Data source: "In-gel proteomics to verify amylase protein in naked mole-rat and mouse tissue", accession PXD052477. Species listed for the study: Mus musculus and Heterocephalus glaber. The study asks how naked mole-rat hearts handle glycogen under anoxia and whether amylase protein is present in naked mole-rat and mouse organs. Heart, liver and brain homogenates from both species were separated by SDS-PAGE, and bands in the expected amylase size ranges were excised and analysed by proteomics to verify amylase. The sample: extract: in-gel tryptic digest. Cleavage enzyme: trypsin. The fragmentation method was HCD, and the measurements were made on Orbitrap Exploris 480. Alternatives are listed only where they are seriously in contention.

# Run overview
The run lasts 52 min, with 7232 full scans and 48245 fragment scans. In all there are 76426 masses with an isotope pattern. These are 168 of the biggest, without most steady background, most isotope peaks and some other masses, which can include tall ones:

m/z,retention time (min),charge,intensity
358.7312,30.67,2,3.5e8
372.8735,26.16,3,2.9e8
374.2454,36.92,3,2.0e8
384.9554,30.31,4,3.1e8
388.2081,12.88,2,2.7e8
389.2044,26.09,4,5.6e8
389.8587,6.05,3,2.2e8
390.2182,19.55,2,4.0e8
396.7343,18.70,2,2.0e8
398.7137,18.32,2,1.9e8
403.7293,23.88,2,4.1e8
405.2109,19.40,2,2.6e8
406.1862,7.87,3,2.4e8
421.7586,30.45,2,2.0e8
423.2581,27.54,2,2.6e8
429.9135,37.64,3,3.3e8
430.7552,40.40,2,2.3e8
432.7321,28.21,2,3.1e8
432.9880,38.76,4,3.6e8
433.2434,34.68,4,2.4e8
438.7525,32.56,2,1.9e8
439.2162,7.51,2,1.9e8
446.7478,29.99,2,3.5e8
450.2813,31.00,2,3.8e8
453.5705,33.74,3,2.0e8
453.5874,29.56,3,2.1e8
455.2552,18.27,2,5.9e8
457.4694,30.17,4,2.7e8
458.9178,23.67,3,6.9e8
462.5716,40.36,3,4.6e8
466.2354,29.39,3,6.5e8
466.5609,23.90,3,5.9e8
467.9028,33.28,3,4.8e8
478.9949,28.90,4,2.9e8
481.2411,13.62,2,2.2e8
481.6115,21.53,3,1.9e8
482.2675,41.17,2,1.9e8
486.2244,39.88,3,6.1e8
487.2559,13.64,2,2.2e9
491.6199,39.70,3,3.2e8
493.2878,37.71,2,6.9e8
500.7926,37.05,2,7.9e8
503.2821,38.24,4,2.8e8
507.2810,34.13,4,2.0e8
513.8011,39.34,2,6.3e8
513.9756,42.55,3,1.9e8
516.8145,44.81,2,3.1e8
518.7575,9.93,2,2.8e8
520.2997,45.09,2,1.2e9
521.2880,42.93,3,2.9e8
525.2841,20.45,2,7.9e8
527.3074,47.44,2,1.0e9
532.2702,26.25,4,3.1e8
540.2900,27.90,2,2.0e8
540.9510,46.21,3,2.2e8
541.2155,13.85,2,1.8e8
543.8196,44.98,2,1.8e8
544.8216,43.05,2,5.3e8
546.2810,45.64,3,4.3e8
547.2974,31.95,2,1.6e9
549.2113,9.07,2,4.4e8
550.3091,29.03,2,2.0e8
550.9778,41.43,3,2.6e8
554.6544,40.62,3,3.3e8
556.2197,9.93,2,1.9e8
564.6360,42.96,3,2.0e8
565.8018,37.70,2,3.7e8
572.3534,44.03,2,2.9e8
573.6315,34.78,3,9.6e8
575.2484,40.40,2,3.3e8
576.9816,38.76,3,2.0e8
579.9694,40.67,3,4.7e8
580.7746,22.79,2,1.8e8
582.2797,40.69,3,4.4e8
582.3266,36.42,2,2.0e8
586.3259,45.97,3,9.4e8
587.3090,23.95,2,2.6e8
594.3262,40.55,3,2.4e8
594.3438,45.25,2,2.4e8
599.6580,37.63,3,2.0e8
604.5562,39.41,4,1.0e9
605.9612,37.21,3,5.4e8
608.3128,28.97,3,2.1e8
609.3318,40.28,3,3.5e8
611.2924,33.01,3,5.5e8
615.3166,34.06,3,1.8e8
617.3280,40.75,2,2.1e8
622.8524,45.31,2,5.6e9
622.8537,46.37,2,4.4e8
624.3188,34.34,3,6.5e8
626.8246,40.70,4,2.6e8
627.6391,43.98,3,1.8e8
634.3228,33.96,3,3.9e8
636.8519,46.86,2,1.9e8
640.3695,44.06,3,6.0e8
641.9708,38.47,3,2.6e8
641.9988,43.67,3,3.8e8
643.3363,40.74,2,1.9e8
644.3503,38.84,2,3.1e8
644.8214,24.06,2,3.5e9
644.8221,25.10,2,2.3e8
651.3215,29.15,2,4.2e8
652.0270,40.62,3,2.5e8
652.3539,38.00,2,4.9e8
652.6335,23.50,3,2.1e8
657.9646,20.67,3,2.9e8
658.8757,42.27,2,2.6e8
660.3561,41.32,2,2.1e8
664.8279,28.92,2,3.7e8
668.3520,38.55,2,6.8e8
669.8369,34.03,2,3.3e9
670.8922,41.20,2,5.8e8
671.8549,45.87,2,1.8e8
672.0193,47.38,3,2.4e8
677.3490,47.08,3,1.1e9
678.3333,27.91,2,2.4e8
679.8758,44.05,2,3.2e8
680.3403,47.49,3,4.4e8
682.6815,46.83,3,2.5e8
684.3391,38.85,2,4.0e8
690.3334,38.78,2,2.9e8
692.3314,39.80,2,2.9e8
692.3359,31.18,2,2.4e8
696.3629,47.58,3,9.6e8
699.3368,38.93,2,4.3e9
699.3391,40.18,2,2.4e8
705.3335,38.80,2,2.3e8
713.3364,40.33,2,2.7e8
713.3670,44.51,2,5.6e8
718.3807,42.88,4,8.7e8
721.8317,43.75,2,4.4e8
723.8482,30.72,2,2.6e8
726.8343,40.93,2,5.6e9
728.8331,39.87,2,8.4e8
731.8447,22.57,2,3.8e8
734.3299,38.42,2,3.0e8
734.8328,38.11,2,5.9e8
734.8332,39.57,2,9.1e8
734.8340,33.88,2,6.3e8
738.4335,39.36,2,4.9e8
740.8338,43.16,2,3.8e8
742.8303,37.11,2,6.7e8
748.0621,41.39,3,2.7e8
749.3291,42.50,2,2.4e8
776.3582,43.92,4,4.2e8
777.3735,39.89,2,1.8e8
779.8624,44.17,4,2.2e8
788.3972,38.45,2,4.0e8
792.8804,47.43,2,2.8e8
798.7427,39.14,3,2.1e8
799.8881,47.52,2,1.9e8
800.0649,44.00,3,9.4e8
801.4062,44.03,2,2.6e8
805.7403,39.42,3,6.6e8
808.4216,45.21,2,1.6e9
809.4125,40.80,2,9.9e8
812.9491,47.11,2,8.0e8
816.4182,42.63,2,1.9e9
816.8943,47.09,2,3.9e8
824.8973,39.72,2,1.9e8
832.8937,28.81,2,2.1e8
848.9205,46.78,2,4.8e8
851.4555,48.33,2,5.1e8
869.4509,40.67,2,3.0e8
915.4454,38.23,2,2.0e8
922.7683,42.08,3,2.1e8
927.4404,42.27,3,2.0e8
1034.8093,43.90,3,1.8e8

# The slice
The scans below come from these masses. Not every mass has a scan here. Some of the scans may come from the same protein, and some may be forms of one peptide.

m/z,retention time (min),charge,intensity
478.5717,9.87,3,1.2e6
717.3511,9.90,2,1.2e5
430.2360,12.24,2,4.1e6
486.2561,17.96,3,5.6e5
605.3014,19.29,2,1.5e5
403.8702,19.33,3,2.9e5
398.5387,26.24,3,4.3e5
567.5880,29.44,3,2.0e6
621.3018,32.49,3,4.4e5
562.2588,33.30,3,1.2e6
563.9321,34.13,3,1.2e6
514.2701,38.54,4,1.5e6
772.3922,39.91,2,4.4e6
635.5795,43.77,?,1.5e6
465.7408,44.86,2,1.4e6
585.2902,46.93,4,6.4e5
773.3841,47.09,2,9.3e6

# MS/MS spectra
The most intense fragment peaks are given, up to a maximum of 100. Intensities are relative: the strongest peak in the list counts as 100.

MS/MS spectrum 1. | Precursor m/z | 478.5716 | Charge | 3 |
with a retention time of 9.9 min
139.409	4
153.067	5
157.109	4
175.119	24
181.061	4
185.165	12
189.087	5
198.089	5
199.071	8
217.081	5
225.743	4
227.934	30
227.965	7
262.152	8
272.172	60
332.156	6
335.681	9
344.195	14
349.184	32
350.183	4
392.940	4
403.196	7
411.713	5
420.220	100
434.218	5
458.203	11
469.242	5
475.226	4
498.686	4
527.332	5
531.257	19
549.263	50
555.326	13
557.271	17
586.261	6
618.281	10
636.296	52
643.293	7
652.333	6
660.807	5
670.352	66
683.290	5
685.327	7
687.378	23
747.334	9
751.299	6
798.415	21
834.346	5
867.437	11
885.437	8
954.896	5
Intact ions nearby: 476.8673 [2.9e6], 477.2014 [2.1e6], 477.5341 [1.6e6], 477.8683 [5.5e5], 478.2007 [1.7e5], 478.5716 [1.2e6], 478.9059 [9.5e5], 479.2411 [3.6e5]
Shortlist:
1) LVRGEDQSEASSR	99%
From: Raftlin-2 isoform X2 (Rftn2, A0AAX6QF62, Heterocephalus glaber)
Fragment annotation: 157.109 is y1-H2O; 175.119 is y1; 185.165 is a2; 189.087 is SE-CO internal; 199.071 is SE-H2O internal; 217.081 is SE internal; 262.152 is y2; 332.156 is y3-NH3; 335.681 is b6(2+); 349.184 is y3; 403.196 is y4-NH3; 420.220 is y4; 434.218 is b8-H2O(2+); 458.203 is RGED internal; 527.332 is a5; 531.257 is y5-H2O; 549.263 is y5; 555.326 is b5; 618.281 is y6-H2O; 636.296 is y6; 660.807 is y12(2+); 670.352 is b6; 747.334 is y7-NH3; 798.415 is b7; 867.437 is b8-H2O; 885.437 is b8

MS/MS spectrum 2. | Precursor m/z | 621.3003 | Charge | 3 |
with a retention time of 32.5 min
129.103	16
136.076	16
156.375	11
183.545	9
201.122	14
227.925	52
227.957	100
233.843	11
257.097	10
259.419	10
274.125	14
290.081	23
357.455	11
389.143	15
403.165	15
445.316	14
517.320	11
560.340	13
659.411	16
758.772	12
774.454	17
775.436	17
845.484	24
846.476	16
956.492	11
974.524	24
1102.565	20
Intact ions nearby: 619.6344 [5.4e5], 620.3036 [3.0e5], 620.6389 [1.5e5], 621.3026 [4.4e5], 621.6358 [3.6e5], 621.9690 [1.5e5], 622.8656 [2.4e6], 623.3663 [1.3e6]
Shortlist:
1) IC(+57.02)EVEEGAEADVDKAVK	99%
From: aldehyde dehydrogenase (NAD(+)) (GW7_17324, G5AS28, Heterocephalus glaber)
Fragment annotation: 129.103 is y1-H2O; 274.125 is b2; 403.165 is b3; 445.316 is y4; 560.340 is y5; 659.411 is y6; 774.454 is y7; 845.484 is y8; 956.492 is y9-H2O; 974.524 is y9; 1102.565 is y11

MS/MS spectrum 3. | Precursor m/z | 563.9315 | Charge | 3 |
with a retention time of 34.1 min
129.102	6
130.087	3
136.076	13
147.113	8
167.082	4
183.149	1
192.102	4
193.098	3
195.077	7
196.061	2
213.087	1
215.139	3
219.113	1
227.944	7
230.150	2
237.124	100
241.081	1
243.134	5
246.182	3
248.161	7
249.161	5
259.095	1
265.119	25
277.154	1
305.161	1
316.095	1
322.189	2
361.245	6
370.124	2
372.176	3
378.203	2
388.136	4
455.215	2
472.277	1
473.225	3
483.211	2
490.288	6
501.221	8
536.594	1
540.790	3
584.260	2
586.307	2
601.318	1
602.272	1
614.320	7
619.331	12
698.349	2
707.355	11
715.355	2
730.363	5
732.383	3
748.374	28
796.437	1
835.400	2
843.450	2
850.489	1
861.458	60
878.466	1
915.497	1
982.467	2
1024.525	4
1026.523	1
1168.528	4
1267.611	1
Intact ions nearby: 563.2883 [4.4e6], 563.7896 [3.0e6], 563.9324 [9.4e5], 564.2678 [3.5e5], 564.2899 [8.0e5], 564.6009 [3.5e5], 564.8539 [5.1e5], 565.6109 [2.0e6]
Shortlist: unknown
Seems to contain ions of: TYLEEELTK, charge 2, m/z 563.29; its peaks: 147.113 is y1; 248.161 is y2; 265.119 is b2; 361.245 is y3; 378.203 is b3; 490.288 is y4; 619.331 is y5; 748.374 is y6; 861.458 is y7; 1024.525 is y8

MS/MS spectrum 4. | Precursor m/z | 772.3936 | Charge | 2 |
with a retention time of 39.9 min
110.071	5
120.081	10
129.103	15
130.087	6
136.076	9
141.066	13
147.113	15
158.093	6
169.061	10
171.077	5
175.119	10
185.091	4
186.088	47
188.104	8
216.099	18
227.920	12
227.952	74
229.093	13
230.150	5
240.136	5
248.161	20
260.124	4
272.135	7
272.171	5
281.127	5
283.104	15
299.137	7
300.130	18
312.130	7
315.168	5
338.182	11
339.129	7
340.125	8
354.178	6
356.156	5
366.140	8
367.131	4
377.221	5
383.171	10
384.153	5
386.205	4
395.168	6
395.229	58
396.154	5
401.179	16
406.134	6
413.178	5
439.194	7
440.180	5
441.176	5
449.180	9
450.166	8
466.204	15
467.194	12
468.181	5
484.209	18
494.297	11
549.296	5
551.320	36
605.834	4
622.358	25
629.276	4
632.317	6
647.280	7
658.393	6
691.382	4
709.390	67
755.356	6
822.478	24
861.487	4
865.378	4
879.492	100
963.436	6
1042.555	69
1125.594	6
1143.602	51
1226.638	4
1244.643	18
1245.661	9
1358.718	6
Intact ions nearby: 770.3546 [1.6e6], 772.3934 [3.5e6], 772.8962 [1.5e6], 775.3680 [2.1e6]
Shortlist:
1) ANNTTYGLSAGVFTK	99%
From: aldehyde dehydrogenase (NAD(+)) (GW7_17324, G5AS28, Heterocephalus glaber)
Fragment annotation: 120.081 is immonium F; 129.103 is y1-H2O; 130.087 is y1-NH3; 136.076 is immonium Y; 147.113 is y1; 158.093 is a2; 169.061 is b2-NH3; 186.088 is b2; 188.104 is NT-CO internal; 216.099 is NT internal; 229.093 is NN internal; 230.150 is y2-H2O; 248.161 is y2; 272.135 is a3; 283.104 is b3-NH3; 300.130 is b3; 315.168 is SAGV internal; 377.221 is y3-H2O; 383.171 is b4-H2O; 384.153 is b4-NH3; 395.229 is y3; 401.179 is b4; 484.209 is b5-H2O; 494.297 is y4; 551.320 is y5; 622.358 is y6; 647.280 is b6-H2O; 691.382 is y7-H2O; 709.390 is y7; 822.478 is y8; 861.487 is y9-H2O; 879.492 is y9; 1042.555 is y10; 1125.594 is y11-H2O; 1143.602 is y11; 1226.638 is y12-H2O; 1244.643 is y12

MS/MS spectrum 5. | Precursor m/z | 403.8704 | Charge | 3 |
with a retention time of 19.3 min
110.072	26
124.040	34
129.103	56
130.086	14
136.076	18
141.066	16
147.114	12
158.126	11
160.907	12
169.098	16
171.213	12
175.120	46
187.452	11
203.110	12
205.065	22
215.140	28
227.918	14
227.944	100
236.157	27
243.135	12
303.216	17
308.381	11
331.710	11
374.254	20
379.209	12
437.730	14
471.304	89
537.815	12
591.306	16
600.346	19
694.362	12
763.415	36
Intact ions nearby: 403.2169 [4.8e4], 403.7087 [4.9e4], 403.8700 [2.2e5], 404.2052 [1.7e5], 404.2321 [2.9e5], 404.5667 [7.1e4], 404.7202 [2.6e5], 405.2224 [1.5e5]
Shortlist:
1) GM(+15.99)LEYEPAKR	99%
From: Serine/threonine-protein kinase STK11 (Stk11, Q9WTK7, Mus musculus)
Fragment annotation: 136.076 is immonium Y; 141.066 is b2-CH4SO; 169.098 is PA internal; 175.120 is y1; 205.065 is b2; 215.140 is LE-CO internal; 236.157 is y4(2+); 243.135 is LE internal; 303.216 is y2; 374.254 is y3; 437.730 is y7-H2O(2+); 471.304 is y4; 600.346 is y5; 763.415 is y6

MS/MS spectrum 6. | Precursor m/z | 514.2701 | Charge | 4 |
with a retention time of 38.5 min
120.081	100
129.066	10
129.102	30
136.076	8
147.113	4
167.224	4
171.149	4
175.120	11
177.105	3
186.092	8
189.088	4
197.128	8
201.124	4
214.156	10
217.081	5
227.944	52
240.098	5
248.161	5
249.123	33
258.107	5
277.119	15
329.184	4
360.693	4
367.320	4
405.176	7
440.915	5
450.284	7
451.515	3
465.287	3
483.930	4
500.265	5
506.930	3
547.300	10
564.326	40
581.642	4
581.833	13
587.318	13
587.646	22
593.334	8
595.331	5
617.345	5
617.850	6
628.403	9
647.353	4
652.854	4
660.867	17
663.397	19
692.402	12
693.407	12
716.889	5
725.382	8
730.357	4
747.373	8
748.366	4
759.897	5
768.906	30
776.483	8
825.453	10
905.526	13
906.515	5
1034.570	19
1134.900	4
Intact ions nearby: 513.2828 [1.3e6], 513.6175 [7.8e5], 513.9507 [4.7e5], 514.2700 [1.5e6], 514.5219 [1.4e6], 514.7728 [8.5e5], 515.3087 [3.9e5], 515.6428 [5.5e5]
Shortlist:
1) FEQLSESAKEELVNFKR	99%
From: Sorting nexin (SNX5, A0A0P6JDG7, Heterocephalus glaber)
Fragment annotation: 120.081 is immonium F; 175.120 is y1; 189.088 is SE-CO internal; 201.124 is LS internal; 217.081 is SE internal; 240.098 is EQ-H2O internal; 249.123 is a2; 258.107 is EQ internal; 277.119 is b2; 329.184 is QLS internal; 405.176 is b3; 440.915 is y11(3+); 450.284 is y3; 483.930 is y12(3+); 547.300 is y4-NH3; 564.326 is y4; 581.833 is y9(2+); 617.345 is y10(2+); 617.850 is y10(2+) iso1; 660.867 is y11(2+); 663.397 is y5; 716.889 is y12-NH3(2+); 725.382 is y12(2+); 759.897 is y13-H2O(2+); 768.906 is y13(2+); 776.483 is y6; 825.453 is y14(2+); 905.526 is y7; 1034.570 is y8

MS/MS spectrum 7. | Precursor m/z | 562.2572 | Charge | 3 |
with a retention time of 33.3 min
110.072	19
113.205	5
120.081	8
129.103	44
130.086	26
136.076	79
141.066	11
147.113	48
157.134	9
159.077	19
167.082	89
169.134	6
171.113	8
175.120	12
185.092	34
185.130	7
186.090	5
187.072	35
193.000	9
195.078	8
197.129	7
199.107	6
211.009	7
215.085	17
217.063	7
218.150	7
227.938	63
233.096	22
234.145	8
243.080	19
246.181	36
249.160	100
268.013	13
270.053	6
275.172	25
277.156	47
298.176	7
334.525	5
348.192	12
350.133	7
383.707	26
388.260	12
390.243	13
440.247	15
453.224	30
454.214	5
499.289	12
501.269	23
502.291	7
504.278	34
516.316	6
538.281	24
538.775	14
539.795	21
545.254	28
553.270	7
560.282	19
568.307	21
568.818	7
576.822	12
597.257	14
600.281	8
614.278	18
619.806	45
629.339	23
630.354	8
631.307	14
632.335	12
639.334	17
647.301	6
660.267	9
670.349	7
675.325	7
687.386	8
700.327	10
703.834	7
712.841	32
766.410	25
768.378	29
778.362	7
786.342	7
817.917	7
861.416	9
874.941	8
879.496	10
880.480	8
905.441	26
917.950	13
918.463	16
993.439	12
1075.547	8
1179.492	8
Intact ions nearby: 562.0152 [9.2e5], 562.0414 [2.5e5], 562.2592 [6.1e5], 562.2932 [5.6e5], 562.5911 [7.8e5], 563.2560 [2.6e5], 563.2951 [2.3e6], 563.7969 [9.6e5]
Shortlist:
1) EMGEYGLHEYTEVK	99%
From: aldehyde dehydrogenase (NAD(+)) (GW7_17324, G5AS28, Heterocephalus glaber)
Fragment annotation: 110.072 is immonium H; 129.103 is y1-H2O; 130.086 is y1-NH3; 136.076 is immonium Y; 147.113 is y1; 233.096 is a2; 243.080 is b2-H2O; 246.181 is y2; 350.133 is GEY internal; 453.224 is y7(2+); 538.281 is y9(2+); 619.806 is y10(2+); 639.334 is y5; 675.325 is y11-H2O(2+); 703.834 is y12-H2O(2+); 712.841 is y12(2+); 768.378 is y6; 778.362 is y13(2+); 905.441 is y7; 1075.547 is y9

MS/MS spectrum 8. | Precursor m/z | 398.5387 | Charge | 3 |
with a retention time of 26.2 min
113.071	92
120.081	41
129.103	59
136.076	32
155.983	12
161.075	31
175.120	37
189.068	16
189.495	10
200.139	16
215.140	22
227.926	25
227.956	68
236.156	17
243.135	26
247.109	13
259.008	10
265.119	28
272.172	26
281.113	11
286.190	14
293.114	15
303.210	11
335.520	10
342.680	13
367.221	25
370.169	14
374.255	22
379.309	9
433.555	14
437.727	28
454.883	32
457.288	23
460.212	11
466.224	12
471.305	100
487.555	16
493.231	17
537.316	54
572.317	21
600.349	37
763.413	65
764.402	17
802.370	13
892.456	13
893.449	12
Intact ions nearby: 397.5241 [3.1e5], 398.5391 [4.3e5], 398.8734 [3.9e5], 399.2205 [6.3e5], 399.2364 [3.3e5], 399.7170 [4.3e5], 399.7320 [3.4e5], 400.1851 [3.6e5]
Relative to scan 5, this peptide measures about 16.00 Da lighter. The peaks in common include that scan's y1, y3, y4, y4(2+), y5 and y6. Moved by the same mass: that scan's b2 to 189.068.
Shortlist:
1) GMLEYEPAKR	99%
From: Serine/threonine-protein kinase STK11 (Stk11, Q9WTK7, Mus musculus)
Fragment annotation: 136.076 is immonium Y; 161.075 is a2; 175.120 is y1; 189.068 is b2; 236.156 is y4(2+); 286.190 is y2-NH3; 374.255 is y3; 437.727 is y7-H2O(2+); 471.305 is y4; 600.349 is y5; 763.413 is y6; 892.456 is y7

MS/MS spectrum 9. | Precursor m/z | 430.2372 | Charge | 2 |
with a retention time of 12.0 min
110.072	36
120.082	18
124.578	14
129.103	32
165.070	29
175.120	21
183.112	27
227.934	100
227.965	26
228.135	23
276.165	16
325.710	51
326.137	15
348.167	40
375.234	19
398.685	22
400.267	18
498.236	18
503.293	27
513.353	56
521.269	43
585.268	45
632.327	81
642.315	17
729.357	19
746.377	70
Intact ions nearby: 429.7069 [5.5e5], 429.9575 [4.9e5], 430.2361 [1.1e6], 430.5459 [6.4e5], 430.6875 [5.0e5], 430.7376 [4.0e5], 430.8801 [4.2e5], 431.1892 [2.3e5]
Shortlist: no peptide assigned

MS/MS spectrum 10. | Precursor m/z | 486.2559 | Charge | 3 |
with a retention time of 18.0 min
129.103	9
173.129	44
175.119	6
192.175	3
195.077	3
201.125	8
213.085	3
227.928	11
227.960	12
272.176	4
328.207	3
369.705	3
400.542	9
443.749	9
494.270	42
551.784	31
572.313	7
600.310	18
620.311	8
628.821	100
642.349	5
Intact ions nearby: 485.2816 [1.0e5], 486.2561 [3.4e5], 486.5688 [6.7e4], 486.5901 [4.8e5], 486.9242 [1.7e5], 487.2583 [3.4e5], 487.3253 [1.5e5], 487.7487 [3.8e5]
Shortlist:
1) SLGPDTGTRPTQAR	99%
From: Raftlin-2 isoform X2 (Rftn2, A0AAX6QF62, Heterocephalus glaber)
Fragment annotation: 173.129 is a2; 175.119 is y1; 201.125 is b2; 213.085 is PD internal; 400.542 is y11(3+); 443.749 is y8(2+); 494.270 is y9(2+); 551.784 is y10(2+); 572.313 is y5; 600.310 is y11(2+); 620.311 is y12-NH3(2+); 628.821 is y12(2+)

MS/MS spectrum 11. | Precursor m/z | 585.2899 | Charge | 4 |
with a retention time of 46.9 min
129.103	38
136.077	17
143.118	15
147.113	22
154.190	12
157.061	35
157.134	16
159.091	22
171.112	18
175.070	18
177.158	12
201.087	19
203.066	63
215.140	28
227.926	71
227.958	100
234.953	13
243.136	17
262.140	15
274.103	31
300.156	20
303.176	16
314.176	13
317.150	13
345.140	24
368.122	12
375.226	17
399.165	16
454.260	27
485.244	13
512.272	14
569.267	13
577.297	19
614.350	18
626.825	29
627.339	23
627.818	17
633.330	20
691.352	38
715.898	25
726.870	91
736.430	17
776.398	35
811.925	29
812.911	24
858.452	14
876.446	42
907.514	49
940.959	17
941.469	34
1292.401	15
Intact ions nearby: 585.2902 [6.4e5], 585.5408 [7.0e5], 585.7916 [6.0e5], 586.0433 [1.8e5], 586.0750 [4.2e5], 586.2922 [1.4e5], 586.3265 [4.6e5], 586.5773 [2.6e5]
Shortlist:
1) SDAALEEAVAEVMDHRPIEQK	99%
From: Exopolyphosphatase PRUNE1 (Prune1, A0AAX6PLA6, Heterocephalus glaber)
Fragment annotation: 129.103 is y1-H2O; 143.118 is AV-CO internal; 147.113 is y1; 171.112 is AV internal; 175.070 is a2; 201.087 is EA internal; 203.066 is b2; 215.140 is LE-CO internal; 243.136 is LE internal; 274.103 is b3; 300.156 is EAV internal; 303.176 is y7(3+); 345.140 is b4; 454.260 is y7(2+); 569.267 is b6-H2O; 577.297 is y9(2+); 614.350 is y5; 626.825 is y10(2+); 691.352 is y11(2+); 726.870 is y12(2+); 776.398 is y13(2+); 811.925 is y14(2+); 876.446 is y15(2+); 907.514 is y7; 940.959 is y16(2+); 941.469 is y16(2+) iso1

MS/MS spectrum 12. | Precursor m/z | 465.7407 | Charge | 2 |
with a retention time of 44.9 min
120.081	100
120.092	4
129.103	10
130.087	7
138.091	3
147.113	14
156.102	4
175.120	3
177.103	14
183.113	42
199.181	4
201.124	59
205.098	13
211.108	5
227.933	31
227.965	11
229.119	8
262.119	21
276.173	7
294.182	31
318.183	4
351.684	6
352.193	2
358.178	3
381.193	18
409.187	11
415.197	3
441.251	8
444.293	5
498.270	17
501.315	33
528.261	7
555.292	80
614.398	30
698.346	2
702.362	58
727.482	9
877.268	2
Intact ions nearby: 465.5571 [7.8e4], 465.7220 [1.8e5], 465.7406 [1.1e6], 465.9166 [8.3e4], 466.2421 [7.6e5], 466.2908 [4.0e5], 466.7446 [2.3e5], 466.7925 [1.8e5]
Shortlist:
1) EVFGGFFK	99%
From: Sorting nexin (SNX5, A0A0P6JDG7, Heterocephalus glaber)
Fragment annotation: 120.081 is immonium F; 129.103 is y1-H2O; 130.087 is y1-NH3; 147.113 is y1; 177.103 is FG-CO internal; 201.124 is a2; 205.098 is FG internal; 211.108 is b2-H2O; 229.119 is b2; 262.119 is FGG internal; 276.173 is y2-H2O; 294.182 is y2; 351.684 is y6(2+); 358.178 is b3-H2O; 409.187 is FGGF internal; 415.197 is b4-H2O; 441.251 is y3; 498.270 is y4; 555.292 is y5; 702.362 is y6

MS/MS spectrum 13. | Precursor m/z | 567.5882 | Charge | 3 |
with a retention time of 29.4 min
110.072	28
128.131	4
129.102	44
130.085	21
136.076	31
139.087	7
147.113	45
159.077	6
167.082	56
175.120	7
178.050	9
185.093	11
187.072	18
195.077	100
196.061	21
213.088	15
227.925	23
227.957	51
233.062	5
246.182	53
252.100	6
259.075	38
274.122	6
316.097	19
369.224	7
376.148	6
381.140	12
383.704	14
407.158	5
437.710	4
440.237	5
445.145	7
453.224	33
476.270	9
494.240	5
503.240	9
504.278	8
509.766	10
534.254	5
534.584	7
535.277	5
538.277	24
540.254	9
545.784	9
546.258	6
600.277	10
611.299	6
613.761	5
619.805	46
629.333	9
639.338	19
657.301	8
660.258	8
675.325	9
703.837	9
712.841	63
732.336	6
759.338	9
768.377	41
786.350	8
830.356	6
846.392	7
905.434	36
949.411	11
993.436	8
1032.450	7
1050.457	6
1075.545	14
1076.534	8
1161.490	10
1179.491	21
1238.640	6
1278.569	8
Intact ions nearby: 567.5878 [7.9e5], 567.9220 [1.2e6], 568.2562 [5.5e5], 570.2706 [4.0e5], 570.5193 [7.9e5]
Compared with scan 7, the neutral mass is about 15.99 Da heavier. Recurring here: that scan's y5, y6, y7, y7(2+), y9, y9(2+), y10(2+) and y12(2+). Moved by the same mass, divided by the ion's charge: scan 7's y13(2+) to 786.350.
Shortlist:
1) EM(+15.99)GEYGLHEYTEVK	99%
From: aldehyde dehydrogenase (NAD(+)) (GW7_17324, G5AS28, Heterocephalus glaber)
Fragment annotation: 110.072 is immonium H; 129.102 is y1-H2O; 130.085 is y1-NH3; 136.076 is immonium Y; 147.113 is y1; 159.077 is GE-CO internal; 187.072 is GE internal; 213.088 is b2-CH4SO; 246.182 is y2; 259.075 is b2-H2O; 316.097 is b3-H2O; 407.158 is GEYG internal; 445.145 is b4-H2O; 453.224 is y7(2+); 476.270 is y4; 509.766 is y8(2+); 538.277 is y9(2+); 546.258 is parent-CH4SO(3+); 611.299 is y10-NH3(2+); 619.805 is y10(2+); 639.338 is y5; 675.325 is y11-H2O(2+); 703.837 is y12-H2O(2+); 712.841 is y12(2+); 768.377 is y6; 786.350 is y13(2+); 905.434 is y7; 1075.545 is y9; 1161.490 is b10-CH4SO

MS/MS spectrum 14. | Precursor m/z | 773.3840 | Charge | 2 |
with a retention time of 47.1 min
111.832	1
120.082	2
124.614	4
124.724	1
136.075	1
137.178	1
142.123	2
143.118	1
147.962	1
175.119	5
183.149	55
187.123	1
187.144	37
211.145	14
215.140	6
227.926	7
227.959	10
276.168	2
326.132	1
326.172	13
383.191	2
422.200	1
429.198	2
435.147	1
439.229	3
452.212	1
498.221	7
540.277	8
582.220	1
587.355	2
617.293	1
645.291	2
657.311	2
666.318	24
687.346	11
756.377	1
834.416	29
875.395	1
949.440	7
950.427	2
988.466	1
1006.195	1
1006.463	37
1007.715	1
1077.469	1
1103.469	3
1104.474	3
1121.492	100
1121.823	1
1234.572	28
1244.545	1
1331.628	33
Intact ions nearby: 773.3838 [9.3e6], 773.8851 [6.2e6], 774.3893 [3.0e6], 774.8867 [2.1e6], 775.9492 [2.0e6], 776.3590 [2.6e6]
Shortlist:
1) TIPIDGDFFTYTR	99%
From: aldehyde dehydrogenase (NAD(+)) (GW7_17324, G5AS28, Heterocephalus glaber)
Fragment annotation: 120.082 is immonium F; 136.075 is immonium Y; 175.119 is y1; 183.149 is IP-CO internal; 187.144 is a2; 211.145 is IP internal; 215.140 is b2; 276.168 is y2; 326.172 is PID internal; 383.191 is PIDG internal; 422.200 is y3-NH3; 439.229 is y3; 498.221 is PIDGD internal; 540.277 is y4; 645.291 is PIDGDF internal; 657.311 is y11-H2O(2+); 666.318 is y11(2+); 687.346 is y5; 834.416 is y6; 949.440 is y7; 1006.463 is y8; 1104.474 is y9-NH3; 1121.492 is y9; 1234.572 is y10; 1331.628 is y11

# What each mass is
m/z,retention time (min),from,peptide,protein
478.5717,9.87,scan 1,LVRGEDQSEASSR,Rftn2
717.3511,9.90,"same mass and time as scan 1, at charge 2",LVRGEDQSEASSR,Rftn2
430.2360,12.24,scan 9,unlabelled,-
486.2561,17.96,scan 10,SLGPDTGTRPTQAR,Rftn2
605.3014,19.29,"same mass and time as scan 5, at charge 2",GM(+15.99)LEYEPAKR,Stk11
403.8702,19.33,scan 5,GM(+15.99)LEYEPAKR,Stk11
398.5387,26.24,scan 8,GMLEYEPAKR,Stk11
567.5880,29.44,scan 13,EM(+15.99)GEYGLHEYTEVK,aldehyde dehydrogenase (NAD(+)) (G5AS28)
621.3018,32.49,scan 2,IC(+57.02)EVEEGAEADVDKAVK,aldehyde dehydrogenase (NAD(+)) (G5AS28)
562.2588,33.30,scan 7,EMGEYGLHEYTEVK,aldehyde dehydrogenase (NAD(+)) (G5AS28)
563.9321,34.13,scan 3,unlabelled,-
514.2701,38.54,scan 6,FEQLSESAKEELVNFKR,SNX5
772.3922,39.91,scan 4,ANNTTYGLSAGVFTK,aldehyde dehydrogenase (NAD(+)) (G5AS28)
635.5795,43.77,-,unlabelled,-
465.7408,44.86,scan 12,EVFGGFFK,SNX5
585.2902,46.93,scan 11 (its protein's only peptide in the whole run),SDAALEEAVAEVMDHRPIEQK,Prune1 (rests on one peptide)
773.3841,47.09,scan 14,TIPIDGDFFTYTR,aldehyde dehydrogenase (NAD(+)) (G5AS28)

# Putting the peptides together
- Scans 1 and 10: 2 peptides of Raftlin-2 isoform X2 (Rftn2, A0AAX6QF62, Heterocephalus glaber). These scans cover residues 399-425 of its 473 residues.
- Scans 2, 4, 7, 13 and 14: 4 peptides of aldehyde dehydrogenase (NAD(+)) (GW7_17324, G5AS28, Heterocephalus glaber). These scans cover residues 49-65, 144-156, 421-435 and 477-490 of its 501 residues.
- Scans 6 and 12: 2 peptides of Sorting nexin (SNX5, A0A0P6JDG7, Heterocephalus glaber). These scans cover residues 181-188 and 350-366 of its 404 residues.